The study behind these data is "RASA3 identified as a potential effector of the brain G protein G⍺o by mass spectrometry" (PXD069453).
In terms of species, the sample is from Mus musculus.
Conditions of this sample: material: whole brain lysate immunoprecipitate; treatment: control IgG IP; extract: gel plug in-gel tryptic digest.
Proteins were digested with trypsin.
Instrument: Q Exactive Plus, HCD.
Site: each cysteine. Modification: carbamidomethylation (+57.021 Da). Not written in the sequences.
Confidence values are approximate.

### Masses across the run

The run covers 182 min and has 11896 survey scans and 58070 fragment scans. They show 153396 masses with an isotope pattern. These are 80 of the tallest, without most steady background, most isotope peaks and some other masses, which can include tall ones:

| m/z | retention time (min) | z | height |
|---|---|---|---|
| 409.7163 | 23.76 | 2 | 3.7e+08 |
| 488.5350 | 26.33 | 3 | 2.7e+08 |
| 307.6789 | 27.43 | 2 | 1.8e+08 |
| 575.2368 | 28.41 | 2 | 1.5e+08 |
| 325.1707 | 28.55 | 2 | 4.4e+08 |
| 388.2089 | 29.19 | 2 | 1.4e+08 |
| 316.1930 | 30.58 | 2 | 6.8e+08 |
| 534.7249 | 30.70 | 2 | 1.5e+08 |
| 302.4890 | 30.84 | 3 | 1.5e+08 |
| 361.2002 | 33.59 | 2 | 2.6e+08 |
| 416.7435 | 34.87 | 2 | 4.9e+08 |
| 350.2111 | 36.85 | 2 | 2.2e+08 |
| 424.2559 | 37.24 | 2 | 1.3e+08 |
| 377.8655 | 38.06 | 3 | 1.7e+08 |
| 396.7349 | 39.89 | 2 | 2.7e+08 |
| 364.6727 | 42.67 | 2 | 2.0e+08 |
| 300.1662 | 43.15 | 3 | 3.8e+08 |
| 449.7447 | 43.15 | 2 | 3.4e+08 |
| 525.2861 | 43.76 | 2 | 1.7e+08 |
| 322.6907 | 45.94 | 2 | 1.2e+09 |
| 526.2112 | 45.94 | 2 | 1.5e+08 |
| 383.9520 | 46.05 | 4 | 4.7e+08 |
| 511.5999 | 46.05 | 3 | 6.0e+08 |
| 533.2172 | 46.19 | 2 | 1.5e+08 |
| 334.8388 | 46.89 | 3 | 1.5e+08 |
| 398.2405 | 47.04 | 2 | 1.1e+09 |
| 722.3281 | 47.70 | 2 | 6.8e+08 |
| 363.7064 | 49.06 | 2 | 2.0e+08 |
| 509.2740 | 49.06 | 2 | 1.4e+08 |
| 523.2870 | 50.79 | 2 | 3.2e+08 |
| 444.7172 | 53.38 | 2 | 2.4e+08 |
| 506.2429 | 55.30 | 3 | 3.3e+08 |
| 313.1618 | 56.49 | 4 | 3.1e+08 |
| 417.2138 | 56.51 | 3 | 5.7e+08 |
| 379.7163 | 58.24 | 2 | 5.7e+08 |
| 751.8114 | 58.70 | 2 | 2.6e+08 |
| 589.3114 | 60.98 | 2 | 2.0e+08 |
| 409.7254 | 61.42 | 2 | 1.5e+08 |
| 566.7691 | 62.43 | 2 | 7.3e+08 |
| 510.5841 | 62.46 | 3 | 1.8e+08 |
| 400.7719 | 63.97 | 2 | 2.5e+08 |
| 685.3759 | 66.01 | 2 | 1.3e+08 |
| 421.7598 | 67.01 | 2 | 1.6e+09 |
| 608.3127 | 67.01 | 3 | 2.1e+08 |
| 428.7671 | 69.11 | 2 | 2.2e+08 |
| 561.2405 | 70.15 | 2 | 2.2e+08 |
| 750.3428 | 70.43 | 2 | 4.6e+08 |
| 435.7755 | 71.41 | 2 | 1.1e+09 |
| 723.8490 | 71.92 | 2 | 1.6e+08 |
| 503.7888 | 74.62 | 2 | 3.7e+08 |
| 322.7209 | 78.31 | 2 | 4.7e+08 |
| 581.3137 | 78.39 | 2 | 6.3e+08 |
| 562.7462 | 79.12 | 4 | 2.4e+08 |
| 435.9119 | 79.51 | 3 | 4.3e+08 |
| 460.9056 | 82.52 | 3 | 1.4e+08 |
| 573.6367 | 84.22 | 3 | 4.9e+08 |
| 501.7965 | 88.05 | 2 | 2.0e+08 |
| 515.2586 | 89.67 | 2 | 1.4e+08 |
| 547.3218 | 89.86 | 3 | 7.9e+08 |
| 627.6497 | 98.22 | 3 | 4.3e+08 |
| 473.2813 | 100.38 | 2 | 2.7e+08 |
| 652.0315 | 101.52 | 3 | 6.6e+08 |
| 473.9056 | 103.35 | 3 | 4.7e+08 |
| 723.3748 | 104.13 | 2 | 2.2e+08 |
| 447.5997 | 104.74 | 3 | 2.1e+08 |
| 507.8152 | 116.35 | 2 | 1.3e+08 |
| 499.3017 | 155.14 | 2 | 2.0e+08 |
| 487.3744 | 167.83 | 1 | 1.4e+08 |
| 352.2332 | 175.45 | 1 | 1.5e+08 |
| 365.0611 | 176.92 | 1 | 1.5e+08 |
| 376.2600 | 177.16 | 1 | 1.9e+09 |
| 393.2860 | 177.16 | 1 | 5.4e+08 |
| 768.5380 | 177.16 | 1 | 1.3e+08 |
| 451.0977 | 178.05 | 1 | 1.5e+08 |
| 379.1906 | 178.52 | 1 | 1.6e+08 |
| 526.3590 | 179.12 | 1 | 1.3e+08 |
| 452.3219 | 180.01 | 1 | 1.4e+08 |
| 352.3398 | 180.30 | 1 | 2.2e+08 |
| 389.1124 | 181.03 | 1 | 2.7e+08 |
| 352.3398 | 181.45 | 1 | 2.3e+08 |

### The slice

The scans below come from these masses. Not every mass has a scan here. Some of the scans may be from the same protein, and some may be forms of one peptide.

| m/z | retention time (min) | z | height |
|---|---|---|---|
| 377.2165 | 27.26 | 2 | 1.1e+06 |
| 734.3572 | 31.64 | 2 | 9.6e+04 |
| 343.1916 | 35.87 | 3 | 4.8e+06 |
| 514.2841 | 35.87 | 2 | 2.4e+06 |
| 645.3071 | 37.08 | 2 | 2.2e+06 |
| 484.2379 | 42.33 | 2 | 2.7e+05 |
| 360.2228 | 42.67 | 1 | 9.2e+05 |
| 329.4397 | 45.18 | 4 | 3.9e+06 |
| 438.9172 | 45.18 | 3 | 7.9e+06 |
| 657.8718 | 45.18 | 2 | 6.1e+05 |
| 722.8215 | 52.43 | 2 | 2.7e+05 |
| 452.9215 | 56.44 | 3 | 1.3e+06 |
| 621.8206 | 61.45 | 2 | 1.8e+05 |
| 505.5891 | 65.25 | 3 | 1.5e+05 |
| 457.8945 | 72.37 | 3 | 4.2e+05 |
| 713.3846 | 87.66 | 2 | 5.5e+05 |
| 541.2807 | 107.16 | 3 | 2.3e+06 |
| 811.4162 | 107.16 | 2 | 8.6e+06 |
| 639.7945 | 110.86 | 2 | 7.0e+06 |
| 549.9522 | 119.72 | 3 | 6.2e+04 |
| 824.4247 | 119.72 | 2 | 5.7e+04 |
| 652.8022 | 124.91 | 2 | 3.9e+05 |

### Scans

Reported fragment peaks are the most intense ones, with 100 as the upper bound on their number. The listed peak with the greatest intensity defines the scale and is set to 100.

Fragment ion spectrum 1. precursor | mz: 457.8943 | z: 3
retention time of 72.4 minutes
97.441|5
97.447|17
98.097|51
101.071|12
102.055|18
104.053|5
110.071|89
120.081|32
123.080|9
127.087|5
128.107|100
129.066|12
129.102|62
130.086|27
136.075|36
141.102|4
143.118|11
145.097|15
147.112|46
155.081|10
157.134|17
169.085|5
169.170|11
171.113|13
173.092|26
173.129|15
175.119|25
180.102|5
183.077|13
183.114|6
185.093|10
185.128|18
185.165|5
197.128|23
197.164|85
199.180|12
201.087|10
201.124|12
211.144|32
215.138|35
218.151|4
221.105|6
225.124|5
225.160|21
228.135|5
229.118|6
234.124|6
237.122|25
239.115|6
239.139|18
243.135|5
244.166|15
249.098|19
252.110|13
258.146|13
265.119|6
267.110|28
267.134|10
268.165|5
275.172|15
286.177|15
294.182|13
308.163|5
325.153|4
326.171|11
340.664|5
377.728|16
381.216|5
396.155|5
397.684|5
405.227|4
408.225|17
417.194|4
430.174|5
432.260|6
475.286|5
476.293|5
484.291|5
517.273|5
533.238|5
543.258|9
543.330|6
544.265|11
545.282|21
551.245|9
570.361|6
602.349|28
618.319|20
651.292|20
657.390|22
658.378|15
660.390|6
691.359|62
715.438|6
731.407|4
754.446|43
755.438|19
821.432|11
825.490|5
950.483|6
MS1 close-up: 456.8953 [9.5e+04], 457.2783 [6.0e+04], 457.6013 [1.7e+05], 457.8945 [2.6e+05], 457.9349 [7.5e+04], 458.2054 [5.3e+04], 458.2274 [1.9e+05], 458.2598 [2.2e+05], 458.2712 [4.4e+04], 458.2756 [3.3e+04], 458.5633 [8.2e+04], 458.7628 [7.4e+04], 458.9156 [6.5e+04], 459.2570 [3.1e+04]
Leading candidate: [Acetyl]-LEHEYIHNFK
Probability correct: 65%
Not ruled out: none of these (35%)
Protein: Microtubule-associated protein RP/EB family member 2 (Mapre2, Q8R001) (or a close relative), if the peptide is right
Marked peaks: 102.055 = immonium E, 110.071 = immonium H, 120.081 = immonium F, 128.107 = a1, 129.102 = y1-H2O, 130.086 = y1-NH3, 136.075 = immonium Y, 147.112 = y1, 267.134 = b2-H2O, 294.182 = y2, 396.155 = internal EHE, 408.225 = y3, 430.174 = internal HEY, 533.238 = b4-H2O, 543.258 = internal HEYI, 544.265 = y8++, 545.282 = y4, 551.245 = b4, 658.378 = y5, 821.432 = y6, 950.483 = y7

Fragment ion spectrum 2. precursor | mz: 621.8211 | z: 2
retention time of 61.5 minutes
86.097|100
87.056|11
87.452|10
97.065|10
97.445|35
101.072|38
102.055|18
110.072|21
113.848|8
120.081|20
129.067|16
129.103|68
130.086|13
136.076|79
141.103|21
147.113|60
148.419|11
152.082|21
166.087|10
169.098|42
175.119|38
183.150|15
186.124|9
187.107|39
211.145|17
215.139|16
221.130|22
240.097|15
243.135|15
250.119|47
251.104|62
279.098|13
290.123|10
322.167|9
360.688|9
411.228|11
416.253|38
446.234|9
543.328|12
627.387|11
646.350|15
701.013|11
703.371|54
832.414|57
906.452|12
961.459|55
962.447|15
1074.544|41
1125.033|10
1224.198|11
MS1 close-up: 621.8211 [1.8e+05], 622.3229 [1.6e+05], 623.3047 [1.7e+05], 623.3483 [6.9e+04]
Leading candidate: APLEEGSLSPSR
Probability correct: 99%
Protein: Raftlin-2 (Rftn2, Q8CHX7)
Marked peaks: 86.097 = immonium L/I, 102.055 = immonium E, 141.103 = a2, 169.098 = b2, 175.119 = y1, 411.228 = b4, 446.234 = y4, 646.350 = y6, 703.371 = y7, 832.414 = y8, 961.459 = y9, 1074.544 = y10

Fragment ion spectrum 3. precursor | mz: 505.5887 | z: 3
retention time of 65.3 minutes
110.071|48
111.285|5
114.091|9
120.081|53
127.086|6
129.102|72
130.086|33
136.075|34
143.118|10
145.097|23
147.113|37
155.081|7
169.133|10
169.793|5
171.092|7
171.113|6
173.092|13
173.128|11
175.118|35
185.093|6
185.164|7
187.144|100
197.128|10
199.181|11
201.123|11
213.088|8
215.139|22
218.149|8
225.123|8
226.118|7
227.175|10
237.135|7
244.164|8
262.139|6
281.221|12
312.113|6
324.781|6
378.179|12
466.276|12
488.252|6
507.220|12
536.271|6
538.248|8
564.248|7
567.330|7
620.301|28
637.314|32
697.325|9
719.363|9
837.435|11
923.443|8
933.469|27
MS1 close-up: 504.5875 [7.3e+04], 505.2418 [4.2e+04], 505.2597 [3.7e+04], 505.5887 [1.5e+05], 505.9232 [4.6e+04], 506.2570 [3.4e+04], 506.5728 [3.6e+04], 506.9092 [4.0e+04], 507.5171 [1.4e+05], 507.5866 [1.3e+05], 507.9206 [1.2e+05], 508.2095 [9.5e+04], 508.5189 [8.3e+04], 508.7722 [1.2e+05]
Leading candidate: TLETHDVVIECAK
Probability correct: 99%
Protein: Hamartin (Tsc1, Q9EP53)
Marked peaks: 110.071 = immonium H, 129.102 = y1-H2O, 130.086 = y1-NH3, 147.113 = y1, 187.144 = a2, 197.128 = b2-H2O, 201.123 = y2-NH3, 215.139 = b2, 218.149 = y2, 378.179 = y3, 507.220 = y4, 620.301 = y5, 933.469 = y8

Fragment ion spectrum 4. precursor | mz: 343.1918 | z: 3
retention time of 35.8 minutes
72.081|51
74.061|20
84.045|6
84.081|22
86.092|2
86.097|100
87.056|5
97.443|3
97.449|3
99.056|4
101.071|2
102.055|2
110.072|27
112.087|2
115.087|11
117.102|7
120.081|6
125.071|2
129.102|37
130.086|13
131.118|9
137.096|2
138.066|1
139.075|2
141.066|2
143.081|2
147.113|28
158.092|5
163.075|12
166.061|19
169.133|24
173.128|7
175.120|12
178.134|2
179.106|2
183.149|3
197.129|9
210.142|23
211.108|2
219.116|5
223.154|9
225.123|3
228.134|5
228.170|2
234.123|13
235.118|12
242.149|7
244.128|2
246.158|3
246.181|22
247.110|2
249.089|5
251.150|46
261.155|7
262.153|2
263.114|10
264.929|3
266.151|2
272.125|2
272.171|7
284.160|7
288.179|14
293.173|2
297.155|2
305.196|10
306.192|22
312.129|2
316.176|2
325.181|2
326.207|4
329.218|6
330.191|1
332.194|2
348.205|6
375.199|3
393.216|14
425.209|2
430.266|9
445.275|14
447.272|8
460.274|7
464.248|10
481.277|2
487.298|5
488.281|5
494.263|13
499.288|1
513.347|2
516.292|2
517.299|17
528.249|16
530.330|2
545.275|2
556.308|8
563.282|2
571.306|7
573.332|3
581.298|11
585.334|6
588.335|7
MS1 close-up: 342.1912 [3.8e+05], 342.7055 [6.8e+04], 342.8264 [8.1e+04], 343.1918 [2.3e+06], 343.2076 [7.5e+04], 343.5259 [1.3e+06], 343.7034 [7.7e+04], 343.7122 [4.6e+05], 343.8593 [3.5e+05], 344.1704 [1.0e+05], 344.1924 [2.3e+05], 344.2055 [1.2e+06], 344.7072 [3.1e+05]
Leading candidate: IHPVSTM[Oxidation]VK
Probability correct: 99%
Protein: L-lactate dehydrogenase B chain (Ldhb, P16125)
Marked peaks: 72.081 = immonium V, 74.061 = y1++, 84.081 = immonium K-NH3, 86.097 = immonium L/I, 110.072 = immonium H, 129.102 = y1-H2O, 130.086 = y1-NH3, 147.113 = y1, 169.133 = internal PV-CO, 197.129 = internal PV, 219.116 = internal M[Oxidation]V-CO, 223.154 = a2, 228.170 = y2-H2O, 235.118 = internal HP, 246.181 = y2, 247.110 = internal M[Oxidation]V, 249.089 = internal TM[Oxidation], 251.150 = b2, 266.151 = internal PVS-H2O, 284.160 = internal PVS, 329.218 = y3-CH4SO, 330.191 = b3-H2O, 348.205 = b3, 393.216 = y3, 430.266 = y4-CH4SO, 447.272 = b4, 494.263 = y4, 516.292 = b5-H2O, 517.299 = y5-CH4SO, 563.282 = y5-H2O, 581.298 = y5

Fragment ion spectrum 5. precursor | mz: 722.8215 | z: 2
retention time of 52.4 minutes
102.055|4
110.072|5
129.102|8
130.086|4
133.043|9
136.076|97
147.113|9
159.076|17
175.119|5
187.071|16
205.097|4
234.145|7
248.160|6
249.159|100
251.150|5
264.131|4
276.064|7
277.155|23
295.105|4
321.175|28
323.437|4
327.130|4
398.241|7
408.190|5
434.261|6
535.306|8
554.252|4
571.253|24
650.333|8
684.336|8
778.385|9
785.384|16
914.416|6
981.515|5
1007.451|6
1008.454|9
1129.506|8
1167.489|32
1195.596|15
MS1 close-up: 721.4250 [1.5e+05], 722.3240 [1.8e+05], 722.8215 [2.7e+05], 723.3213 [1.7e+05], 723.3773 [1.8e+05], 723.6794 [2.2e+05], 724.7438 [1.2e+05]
Leading candidate: DAETNETIYCTK
Probability correct: 90%
Protein: Ral GTPase-activating protein subunit alpha-1 (Ralgapa1, Q6GYP7)
Marked peaks: 102.055 = immonium E, 129.102 = y1-H2O, 130.086 = y1-NH3, 133.043 = immonium C(cam), 136.076 = immonium Y, 147.113 = y1, 159.076 = a2, 187.071 = b2, 248.160 = y2, 408.190 = y3, 571.253 = y4, 684.336 = y5, 785.384 = y6, 1129.506 = y9

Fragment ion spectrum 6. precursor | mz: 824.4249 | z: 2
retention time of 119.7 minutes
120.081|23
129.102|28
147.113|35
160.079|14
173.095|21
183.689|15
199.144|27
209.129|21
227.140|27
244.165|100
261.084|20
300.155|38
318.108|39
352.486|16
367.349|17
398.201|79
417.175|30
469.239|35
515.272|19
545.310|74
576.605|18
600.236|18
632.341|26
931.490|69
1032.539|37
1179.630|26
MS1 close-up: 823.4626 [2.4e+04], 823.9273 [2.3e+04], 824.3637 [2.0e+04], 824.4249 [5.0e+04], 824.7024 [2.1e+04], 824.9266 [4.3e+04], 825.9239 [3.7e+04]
Leading candidate: [Delta:H(2)C(2)]-VTNGAFTGEISPGMIK
Probability correct: 90%
Protein: Triosephosphate isomerase (Tpi1, P17751)
Marked peaks: 120.081 = immonium F, 129.102 = y1-H2O, 147.113 = y1, 199.144 = a2, 209.129 = b2-H2O, 227.140 = b2, 300.155 = internal GEI, 398.201 = b4, 469.239 = b5, 545.310 = y5, 632.341 = y6, 931.490 = y9, 1032.539 = y10

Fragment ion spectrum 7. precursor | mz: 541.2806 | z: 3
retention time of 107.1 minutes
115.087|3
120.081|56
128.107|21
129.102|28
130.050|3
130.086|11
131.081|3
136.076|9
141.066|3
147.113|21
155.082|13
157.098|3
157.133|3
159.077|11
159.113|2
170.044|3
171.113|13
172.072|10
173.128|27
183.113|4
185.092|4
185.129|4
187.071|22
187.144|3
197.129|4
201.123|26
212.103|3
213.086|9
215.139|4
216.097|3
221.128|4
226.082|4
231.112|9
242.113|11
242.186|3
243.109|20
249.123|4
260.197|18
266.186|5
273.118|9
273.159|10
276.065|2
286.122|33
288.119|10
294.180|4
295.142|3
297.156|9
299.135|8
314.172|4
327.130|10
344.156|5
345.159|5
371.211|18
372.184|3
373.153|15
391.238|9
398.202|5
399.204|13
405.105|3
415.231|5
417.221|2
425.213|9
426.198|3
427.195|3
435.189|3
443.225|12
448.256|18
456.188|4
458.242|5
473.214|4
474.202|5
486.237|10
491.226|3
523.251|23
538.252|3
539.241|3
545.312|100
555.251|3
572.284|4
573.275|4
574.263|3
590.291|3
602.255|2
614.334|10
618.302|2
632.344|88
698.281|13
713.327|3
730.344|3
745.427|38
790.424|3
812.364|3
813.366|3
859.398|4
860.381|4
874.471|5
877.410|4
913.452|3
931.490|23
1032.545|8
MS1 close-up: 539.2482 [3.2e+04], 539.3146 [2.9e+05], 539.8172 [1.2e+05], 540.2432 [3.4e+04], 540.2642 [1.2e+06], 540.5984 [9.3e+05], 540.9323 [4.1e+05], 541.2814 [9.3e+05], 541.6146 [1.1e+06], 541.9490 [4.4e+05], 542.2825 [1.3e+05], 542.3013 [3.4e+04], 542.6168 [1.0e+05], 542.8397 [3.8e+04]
Against scan 6, the neutral mass is about 26.02 Da lighter. Shared peaks include that scan's y1, y5, y6, y9 and y10. Shifted by that mass: that scan's b2 to 201.123, b4 to 372.184, b5 to 443.225.
Leading candidate: VTNGAFTGEISPGMIK
Probability correct: 99%
Protein: Triosephosphate isomerase (Tpi1, P17751)
Marked peaks: 120.081 = immonium F, 129.102 = y1-H2O, 130.086 = y1-NH3, 131.081 = internal TG-CO, 141.066 = internal TG-H2O, 147.113 = y1, 155.082 = internal PG, 157.098 = internal SP-CO, 159.077 = internal TG, 172.072 = internal NG, 173.128 = a2, 183.113 = b2-H2O, 185.092 = internal SP, 187.071 = internal GE, 201.123 = b2, 216.097 = internal TN, 221.128 = internal FT-CO, 231.112 = internal FT-H2O, 242.113 = internal SPG, 242.186 = y2-H2O, 243.109 = internal NGA, 249.123 = internal FT, 260.197 = y2, 273.118 = internal TNG, 273.159 = y5++, 286.122 = internal PGM, 288.119 = internal TGE, 297.156 = b3-H2O, 344.156 = internal TNGA, 372.184 = b4, 373.153 = internal SPGM, 391.238 = y3, 399.204 = internal PGMI, 415.231 = a5, 425.213 = b5-H2O, 426.198 = b5-NH3, 435.189 = internal FTGE, 443.225 = b5, 448.256 = y4, 545.312 = y5, 572.284 = b6-H2O, 590.291 = b6, 614.334 = y6-H2O, 632.344 = y6, 745.427 = y7, 859.398 = b9-H2O, 860.381 = b9-NH3, 874.471 = y8, 877.410 = b9, 931.490 = y9, 1032.545 = y10

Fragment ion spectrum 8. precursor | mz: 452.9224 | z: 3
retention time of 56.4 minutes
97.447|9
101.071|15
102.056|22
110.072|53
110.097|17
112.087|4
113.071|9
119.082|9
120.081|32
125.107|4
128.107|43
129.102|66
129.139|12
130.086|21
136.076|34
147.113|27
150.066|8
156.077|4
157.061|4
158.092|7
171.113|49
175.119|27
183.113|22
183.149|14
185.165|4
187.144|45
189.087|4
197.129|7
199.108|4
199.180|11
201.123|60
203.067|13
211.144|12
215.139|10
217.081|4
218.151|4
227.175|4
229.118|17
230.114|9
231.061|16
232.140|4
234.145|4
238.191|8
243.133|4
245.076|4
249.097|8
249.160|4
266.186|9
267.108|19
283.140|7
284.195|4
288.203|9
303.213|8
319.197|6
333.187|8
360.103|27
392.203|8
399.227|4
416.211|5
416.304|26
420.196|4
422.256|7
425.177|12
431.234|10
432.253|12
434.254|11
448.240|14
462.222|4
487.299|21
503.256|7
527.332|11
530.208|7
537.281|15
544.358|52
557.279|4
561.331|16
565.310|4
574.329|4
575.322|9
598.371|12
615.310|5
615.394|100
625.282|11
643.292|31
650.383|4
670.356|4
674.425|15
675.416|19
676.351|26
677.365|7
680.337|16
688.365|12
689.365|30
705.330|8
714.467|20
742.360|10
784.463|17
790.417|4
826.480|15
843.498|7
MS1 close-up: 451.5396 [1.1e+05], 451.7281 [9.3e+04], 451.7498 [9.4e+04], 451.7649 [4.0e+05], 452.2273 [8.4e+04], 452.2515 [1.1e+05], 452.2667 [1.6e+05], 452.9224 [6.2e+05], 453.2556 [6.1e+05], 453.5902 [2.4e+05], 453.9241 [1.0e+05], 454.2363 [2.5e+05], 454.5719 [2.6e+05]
Leading candidate: [Acetyl]-LKDDEVAQLRK
Probability correct: 90%
Protein: L-lactate dehydrogenase B chain (Ldhb, P16125)
Marked peaks: 101.071 = immonium Q, 102.056 = immonium E, 112.087 = immonium R-NH3, 128.107 = a1, 129.102 = y1-H2O, 130.086 = y1-NH3, 147.113 = y1, 266.186 = b2-H2O, 284.195 = b2, 303.213 = y2, 360.103 = internal DDE, 399.227 = b3, 416.304 = y3, 422.256 = y7++, 462.222 = b8-H2O++, 527.332 = y4-NH3, 537.281 = y9++, 544.358 = y4, 598.371 = y5-NH3, 615.394 = y5, 625.282 = b5-H2O, 643.292 = b5, 714.467 = y6, 742.360 = b6, 826.480 = y7-NH3, 843.498 = y7

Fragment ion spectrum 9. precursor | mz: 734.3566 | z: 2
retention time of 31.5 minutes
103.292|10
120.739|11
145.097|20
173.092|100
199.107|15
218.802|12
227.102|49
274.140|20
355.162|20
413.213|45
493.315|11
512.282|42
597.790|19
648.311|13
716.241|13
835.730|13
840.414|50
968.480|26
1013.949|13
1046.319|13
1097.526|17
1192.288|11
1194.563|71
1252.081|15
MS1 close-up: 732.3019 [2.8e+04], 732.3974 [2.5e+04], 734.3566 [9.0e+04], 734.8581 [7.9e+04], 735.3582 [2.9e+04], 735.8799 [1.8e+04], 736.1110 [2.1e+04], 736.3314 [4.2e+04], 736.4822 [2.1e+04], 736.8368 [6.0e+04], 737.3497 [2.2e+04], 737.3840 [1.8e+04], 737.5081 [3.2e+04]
Leading candidate: TATPQ[Deamidated]QAQEVHEK
Probability correct: 95%
Protein: Triosephosphate isomerase (Tpi1, P17751)
Marked peaks: 145.097 = a2, 173.092 = b2, 199.107 = internal TP, 227.102 = internal PQ[Deamidated], 274.140 = b3, 355.162 = internal PQ[Deamidated]Q, 413.213 = y3, 512.282 = y4, 597.790 = y10++, 648.311 = y11++, 840.414 = y7, 968.480 = y8, 1097.526 = y9, 1194.563 = y10

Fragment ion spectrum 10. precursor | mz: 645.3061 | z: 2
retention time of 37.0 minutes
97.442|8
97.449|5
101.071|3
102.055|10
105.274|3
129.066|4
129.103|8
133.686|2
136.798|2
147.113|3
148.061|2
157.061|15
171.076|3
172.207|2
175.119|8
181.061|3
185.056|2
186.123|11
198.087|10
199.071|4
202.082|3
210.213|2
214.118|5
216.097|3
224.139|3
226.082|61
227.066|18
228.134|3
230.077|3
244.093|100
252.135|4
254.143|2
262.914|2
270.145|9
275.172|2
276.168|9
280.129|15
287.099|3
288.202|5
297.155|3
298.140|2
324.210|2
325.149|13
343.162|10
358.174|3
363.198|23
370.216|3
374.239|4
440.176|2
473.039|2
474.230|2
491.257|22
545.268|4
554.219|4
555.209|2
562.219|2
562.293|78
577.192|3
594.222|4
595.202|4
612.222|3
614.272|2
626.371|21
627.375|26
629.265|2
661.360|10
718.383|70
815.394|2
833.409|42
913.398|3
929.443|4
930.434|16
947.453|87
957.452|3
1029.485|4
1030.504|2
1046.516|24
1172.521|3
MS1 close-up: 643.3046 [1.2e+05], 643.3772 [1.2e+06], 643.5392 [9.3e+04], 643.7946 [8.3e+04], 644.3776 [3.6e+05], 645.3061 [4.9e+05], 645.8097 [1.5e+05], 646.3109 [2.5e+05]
Leading candidate: [Acetyl]-SNVNDGVAQSTR
Probability correct: 60%
Not ruled out: none of these (40%)
Protein: Triosephosphate isomerase (Tpi1, P17751), if the peptide is right
Marked peaks: 101.071 = immonium Q, 102.055 = a1, 175.119 = y1, 186.123 = internal NV-CO, 202.082 = internal ND-CO, 214.118 = internal NV, 216.097 = a2, 226.082 = b2-H2O, 227.066 = b2-NH3, 228.134 = internal GVA, 230.077 = internal ND, 244.093 = b2, 276.168 = y2, 287.099 = internal NDG, 325.149 = b3-H2O, 343.162 = b3, 363.198 = y3, 440.176 = b4-NH3, 474.230 = y9++, 491.257 = y4, 545.268 = y5-NH3, 554.219 = b5-H2O, 555.209 = b5-NH3, 562.293 = y5, 612.222 = b6-NH3, 661.360 = y6, 718.383 = y7, 815.394 = y8-H2O, 833.409 = y8, 929.443 = y9-H2O, 930.434 = y9-NH3, 947.453 = y9, 1029.485 = y10-NH3, 1046.516 = y10

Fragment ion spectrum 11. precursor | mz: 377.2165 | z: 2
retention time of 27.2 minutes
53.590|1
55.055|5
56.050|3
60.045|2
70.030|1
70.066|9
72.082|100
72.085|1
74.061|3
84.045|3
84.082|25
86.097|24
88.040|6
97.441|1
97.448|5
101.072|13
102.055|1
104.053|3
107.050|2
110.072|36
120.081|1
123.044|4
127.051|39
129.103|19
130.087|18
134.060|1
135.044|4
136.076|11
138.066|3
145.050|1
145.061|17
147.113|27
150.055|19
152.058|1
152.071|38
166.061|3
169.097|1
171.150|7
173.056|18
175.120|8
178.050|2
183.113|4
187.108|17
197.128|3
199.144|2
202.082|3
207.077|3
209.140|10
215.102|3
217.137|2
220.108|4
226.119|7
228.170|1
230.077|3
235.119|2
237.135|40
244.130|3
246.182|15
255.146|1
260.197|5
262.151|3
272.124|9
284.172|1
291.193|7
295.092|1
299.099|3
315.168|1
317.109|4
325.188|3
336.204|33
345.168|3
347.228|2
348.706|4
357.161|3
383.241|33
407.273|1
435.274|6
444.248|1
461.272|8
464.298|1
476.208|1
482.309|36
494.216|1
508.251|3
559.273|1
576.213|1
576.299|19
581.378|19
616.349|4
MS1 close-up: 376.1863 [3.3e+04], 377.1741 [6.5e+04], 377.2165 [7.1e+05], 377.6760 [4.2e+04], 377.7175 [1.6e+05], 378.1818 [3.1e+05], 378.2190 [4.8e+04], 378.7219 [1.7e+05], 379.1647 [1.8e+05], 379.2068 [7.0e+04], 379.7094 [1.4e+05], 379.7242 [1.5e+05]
Leading candidate: GDVVHVK
Probability correct: 99%
Protein: Inorganic pyrophosphatase 2, mitochondrial (Ppa2, Q91VM9)
Marked peaks: 72.082 = immonium V, 84.082 = immonium K-NH3, 88.040 = immonium D, 110.072 = immonium H, 129.103 = y1-H2O, 130.087 = y1-NH3, 145.061 = a2, 147.113 = y1, 171.150 = internal VV-CO, 173.056 = b2, 187.108 = internal DV-CO, 199.144 = internal VV, 209.140 = internal VH-CO, 215.102 = internal DV, 228.170 = y2-H2O, 237.135 = internal VH, 244.130 = a3, 246.182 = y2, 272.124 = b3, 291.193 = y5++, 336.204 = internal VVH, 348.706 = y6++, 383.241 = y3, 435.274 = internal VVHV, 464.298 = y4-H2O, 482.309 = y4, 508.251 = b5, 581.378 = y5

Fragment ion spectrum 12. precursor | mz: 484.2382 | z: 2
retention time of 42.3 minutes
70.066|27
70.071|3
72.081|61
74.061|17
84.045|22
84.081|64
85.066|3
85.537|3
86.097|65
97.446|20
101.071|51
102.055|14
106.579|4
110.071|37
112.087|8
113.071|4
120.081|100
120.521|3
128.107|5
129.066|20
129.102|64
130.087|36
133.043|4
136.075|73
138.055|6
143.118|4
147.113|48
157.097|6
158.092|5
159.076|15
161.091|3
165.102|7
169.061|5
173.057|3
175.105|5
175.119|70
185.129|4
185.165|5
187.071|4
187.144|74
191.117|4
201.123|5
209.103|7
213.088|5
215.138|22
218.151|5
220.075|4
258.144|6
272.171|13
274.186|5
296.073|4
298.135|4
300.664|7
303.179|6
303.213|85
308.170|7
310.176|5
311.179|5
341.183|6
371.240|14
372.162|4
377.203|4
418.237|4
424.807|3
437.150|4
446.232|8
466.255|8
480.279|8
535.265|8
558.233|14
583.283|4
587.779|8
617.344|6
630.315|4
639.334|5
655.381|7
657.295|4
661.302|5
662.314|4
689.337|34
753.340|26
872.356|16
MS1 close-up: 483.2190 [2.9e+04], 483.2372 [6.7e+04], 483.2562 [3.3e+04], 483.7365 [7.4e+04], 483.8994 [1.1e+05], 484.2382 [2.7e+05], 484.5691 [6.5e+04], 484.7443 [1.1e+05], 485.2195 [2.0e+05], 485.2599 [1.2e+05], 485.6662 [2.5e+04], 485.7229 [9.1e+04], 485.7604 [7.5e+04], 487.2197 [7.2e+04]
Leading candidate: TLAM[Oxidation]TMQR
Probability correct: 90%
Protein: Phosphatase and actin regulator 1 (Phactr1, Q2M3X8)
Marked peaks: 74.061 = a1, 84.045 = immonium Q-NH3, 86.097 = immonium L/I, 101.071 = immonium Q, 112.087 = immonium R-NH3, 158.092 = y1-NH3, 175.119 = y1, 187.144 = a2, 215.138 = b2, 303.179 = y2, 535.265 = y4, 689.337 = y6-CH4SO, 753.340 = y6

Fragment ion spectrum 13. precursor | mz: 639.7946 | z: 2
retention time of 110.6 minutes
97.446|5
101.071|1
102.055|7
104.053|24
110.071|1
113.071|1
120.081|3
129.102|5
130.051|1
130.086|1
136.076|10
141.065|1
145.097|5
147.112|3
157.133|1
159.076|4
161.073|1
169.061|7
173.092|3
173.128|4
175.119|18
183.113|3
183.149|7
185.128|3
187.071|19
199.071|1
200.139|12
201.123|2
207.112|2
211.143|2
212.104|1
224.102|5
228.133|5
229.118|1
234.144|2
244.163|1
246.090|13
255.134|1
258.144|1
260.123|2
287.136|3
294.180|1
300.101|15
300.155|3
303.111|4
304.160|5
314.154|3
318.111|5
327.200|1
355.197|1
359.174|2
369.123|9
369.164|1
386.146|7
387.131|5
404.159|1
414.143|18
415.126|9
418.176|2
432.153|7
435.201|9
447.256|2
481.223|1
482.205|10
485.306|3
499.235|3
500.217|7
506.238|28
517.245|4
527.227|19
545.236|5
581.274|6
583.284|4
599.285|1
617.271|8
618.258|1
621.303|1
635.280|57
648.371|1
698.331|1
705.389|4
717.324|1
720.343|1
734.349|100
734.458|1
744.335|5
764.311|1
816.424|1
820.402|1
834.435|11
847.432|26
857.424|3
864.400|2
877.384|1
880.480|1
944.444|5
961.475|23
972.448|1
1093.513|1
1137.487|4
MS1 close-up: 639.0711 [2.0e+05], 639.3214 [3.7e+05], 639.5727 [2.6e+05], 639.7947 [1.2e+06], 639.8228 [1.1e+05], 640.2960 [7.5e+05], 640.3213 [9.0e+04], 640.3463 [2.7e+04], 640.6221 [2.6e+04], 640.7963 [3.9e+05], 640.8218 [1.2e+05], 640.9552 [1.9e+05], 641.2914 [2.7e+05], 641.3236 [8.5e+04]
Leading candidate: EGMNIVEAMER
Probability correct: 99%
Protein: Peptidyl-prolyl cis-trans isomerase A (Ppia, P17742)
Marked peaks: 102.055 = a1, 104.053 = immonium M, 159.076 = a2, 169.061 = b2-H2O, 175.119 = y1, 187.071 = b2, 200.139 = internal NI-CO, 201.123 = internal VE-CO, 228.133 = internal NI, 229.118 = internal VE, 246.090 = internal MN, 287.136 = y2-NH3, 300.101 = b3-H2O, 300.155 = internal VEA, 303.111 = internal GMN, 304.160 = y2, 318.111 = b3, 327.200 = internal NIV, 359.174 = internal MNI, 404.159 = a4, 414.143 = b4-H2O, 415.126 = b4-NH3, 418.176 = y3-NH3, 432.153 = b4, 435.201 = y3, 506.238 = y4, 517.245 = a5, 527.227 = b5-H2O, 545.236 = b5, 617.271 = y5-H2O, 618.258 = y5-NH3, 635.280 = y5, 717.324 = y6-NH3, 734.349 = y6, 847.432 = y7, 944.444 = y8-NH3, 961.475 = y8

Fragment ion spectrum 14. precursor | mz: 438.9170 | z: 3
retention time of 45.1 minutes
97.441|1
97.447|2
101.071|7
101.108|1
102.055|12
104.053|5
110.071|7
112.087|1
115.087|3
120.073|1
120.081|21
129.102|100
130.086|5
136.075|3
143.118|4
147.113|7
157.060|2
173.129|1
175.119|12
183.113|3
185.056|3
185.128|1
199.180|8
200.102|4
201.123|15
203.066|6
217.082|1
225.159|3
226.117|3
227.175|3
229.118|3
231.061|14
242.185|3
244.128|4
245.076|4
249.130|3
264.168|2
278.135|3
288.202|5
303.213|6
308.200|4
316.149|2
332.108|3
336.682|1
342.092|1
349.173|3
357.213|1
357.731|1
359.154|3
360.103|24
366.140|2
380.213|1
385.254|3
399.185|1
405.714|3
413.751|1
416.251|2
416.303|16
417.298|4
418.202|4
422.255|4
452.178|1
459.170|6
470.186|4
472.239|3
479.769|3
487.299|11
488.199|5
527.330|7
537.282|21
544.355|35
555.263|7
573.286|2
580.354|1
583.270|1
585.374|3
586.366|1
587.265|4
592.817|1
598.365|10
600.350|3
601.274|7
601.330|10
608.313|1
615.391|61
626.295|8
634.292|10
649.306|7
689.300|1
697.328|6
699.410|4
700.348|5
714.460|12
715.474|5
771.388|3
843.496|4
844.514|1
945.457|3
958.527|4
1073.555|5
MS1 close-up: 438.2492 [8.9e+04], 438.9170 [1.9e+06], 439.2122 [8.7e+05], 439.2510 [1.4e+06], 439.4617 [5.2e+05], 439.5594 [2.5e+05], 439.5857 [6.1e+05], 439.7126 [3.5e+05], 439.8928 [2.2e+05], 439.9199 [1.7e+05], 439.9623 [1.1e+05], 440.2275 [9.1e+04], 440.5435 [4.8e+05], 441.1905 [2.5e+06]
Relative to scan 8, this peptide measures about 42.02 Da lighter. Recurring here: scan 8's y2, y3, y4, y5, y6, y7, y7++ and y9++. Shifted by that mass: scan 8's b2 to 242.185, b3 to 357.213, b5 to 601.274, b6 to 700.348.
Leading candidate: LKDDEVAQLRK
Probability correct: 99%
Protein: L-lactate dehydrogenase B chain (Ldhb, P16125)
Marked peaks: 101.071 = immonium Q, 101.108 = immonium K, 102.055 = immonium E, 112.087 = immonium R-NH3, 129.102 = y1-H2O, 130.086 = y1-NH3, 147.113 = y1, 225.159 = b2-NH3, 242.185 = b2, 264.168 = y4-NH3++, 303.213 = y2, 308.200 = y5++, 342.092 = internal DDE-H2O, 357.213 = b3, 357.731 = y6++, 359.154 = internal KDD, 360.103 = internal DDE, 416.303 = y3, 422.255 = y7++, 459.170 = internal DDEV, 472.239 = b4, 479.769 = y8++, 488.199 = internal KDDE, 527.330 = y4-NH3, 537.282 = y9++, 544.355 = y4, 573.286 = a5, 583.270 = b5-H2O, 592.817 = y10-NH3++, 598.365 = y5-NH3, 601.274 = b5, 601.330 = y10++, 615.391 = y5, 700.348 = b6, 714.460 = y6, 771.388 = b7, 843.496 = y7, 958.527 = y8, 1073.555 = y9

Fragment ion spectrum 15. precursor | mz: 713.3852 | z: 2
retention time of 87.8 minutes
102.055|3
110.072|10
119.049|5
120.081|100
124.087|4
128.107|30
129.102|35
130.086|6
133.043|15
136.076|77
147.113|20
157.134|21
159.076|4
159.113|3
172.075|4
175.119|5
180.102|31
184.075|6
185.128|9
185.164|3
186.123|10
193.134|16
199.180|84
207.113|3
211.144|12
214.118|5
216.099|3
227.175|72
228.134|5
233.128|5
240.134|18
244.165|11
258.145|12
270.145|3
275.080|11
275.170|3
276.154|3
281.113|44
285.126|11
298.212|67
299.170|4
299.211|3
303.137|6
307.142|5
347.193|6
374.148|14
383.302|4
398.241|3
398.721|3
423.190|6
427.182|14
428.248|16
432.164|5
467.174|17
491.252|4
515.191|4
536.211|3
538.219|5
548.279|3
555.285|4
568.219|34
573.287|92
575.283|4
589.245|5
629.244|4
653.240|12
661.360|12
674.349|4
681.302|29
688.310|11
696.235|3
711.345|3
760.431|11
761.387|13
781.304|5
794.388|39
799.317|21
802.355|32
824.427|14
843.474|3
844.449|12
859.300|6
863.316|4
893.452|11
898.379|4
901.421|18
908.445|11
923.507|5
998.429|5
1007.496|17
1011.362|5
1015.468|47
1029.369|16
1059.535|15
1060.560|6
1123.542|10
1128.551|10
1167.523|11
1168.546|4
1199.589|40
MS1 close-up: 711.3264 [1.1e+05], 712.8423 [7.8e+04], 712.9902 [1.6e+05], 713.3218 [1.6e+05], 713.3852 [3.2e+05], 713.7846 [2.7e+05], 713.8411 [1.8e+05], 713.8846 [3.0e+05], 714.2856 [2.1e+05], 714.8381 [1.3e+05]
Leading candidate: IIAINVNDPEAEK
Probability correct: 99%
Protein: Inorganic pyrophosphatase 2, mitochondrial (Ppa2, Q91VM9)
Marked peaks: 102.055 = immonium E, 129.102 = y1-H2O, 130.086 = y1-NH3, 147.113 = y1, 199.180 = a2, 227.175 = b2, 258.145 = y2-H2O, 276.154 = y2, 298.212 = b3, 299.170 = internal AIN, 347.193 = y3, 398.241 = internal AINV, 427.182 = internal PEAE, 573.287 = y5, 688.310 = y6, 802.355 = y7, 901.421 = y8, 1015.468 = y9, 1128.551 = y10, 1199.589 = y11

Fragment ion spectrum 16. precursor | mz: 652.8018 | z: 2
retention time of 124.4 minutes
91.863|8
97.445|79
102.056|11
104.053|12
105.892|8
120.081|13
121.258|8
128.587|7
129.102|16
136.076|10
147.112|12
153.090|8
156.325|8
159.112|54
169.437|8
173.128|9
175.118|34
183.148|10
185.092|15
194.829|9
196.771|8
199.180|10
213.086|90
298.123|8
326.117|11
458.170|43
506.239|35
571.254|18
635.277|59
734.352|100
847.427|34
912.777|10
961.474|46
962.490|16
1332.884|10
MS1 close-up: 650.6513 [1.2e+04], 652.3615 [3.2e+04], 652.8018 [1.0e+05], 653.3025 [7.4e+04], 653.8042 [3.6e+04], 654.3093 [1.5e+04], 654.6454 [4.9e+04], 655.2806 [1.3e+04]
Compared with scan 13, the neutral mass is about 26.01 Da heavier. The peaks in common include scan 13's y1, y4, y5, y6, y7 and y8. Shifted by that mass: scan 13's b2 to 213.086, b4 to 458.170, b5 to 571.254.
Leading candidate: [Delta:H(2)C(2)]-EGMNIVEAMER
Probability correct: 90%
Protein: Peptidyl-prolyl cis-trans isomerase A (Ppia, P17742)
Marked peaks: 102.056 = immonium E, 104.053 = immonium M, 175.118 = y1, 185.092 = a2, 213.086 = b2, 326.117 = b3-H2O, 458.170 = b4, 506.239 = y4, 571.254 = b5, 635.277 = y5, 734.352 = y6, 847.427 = y7, 961.474 = y8

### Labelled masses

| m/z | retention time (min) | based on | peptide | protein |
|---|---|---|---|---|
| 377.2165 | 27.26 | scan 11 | GDVVHVK | Ppa2 |
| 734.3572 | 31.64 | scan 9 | TATPQ[Deamidated]QAQEVHEK | Tpi1 |
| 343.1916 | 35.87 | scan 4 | IHPVSTM[Oxidation]VK | Ldhb |
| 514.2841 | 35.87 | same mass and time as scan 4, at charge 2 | IHPVSTM[Oxidation]VK | Ldhb |
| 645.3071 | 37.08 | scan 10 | [Acetyl]-SNVNDGVAQSTR (uncertain) | Tpi1, if the peptide is right |
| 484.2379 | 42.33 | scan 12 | TLAM[Oxidation]TMQR | Phactr1 |
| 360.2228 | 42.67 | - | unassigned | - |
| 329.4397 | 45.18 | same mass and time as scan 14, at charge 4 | LKDDEVAQLRK | Ldhb |
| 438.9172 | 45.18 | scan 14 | LKDDEVAQLRK | Ldhb |
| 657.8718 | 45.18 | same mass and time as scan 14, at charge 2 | LKDDEVAQLRK | Ldhb |
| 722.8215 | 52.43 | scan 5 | DAETNETIYCTK | Ralgapa1 |
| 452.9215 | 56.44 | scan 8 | [Acetyl]-LKDDEVAQLRK | Ldhb |
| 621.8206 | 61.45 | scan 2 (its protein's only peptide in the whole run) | APLEEGSLSPSR | Rftn2 (rests on one peptide) |
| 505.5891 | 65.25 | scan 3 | TLETHDVVIECAK | Tsc1 |
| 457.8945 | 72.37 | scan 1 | [Acetyl]-LEHEYIHNFK (uncertain) | Mapre2 (or a close relative), if the peptide is right |
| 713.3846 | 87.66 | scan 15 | IIAINVNDPEAEK | Ppa2 |
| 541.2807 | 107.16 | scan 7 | VTNGAFTGEISPGMIK | Tpi1 |
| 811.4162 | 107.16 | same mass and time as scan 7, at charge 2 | VTNGAFTGEISPGMIK | Tpi1 |
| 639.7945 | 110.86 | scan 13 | EGMNIVEAMER | Ppia |
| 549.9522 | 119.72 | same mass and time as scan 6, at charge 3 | [Delta:H(2)C(2)]-VTNGAFTGEISPGMIK | Tpi1 |
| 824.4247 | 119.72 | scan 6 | [Delta:H(2)C(2)]-VTNGAFTGEISPGMIK | Tpi1 |
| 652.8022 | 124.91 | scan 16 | [Delta:H(2)C(2)]-EGMNIVEAMER | Ppia |

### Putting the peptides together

- Scans 4, 8 and 14: 2 peptides of L-lactate dehydrogenase B chain (Ldhb, P16125). These scans cover residues 271-279 and 309-319 of its 334 residues.
- Scans 6, 7 and 9: 2 peptides of Triosephosphate isomerase (Tpi1, P17751). These scans cover residues 70-85 and 176-188 of its 249 residues. Scan 10 may belong here too.
- Scans 11 and 15: 2 peptides of Inorganic pyrophosphatase 2, mitochondrial (Ppa2, Q91VM9). These scans cover residues 176-182 and 199-211 of its 330 residues.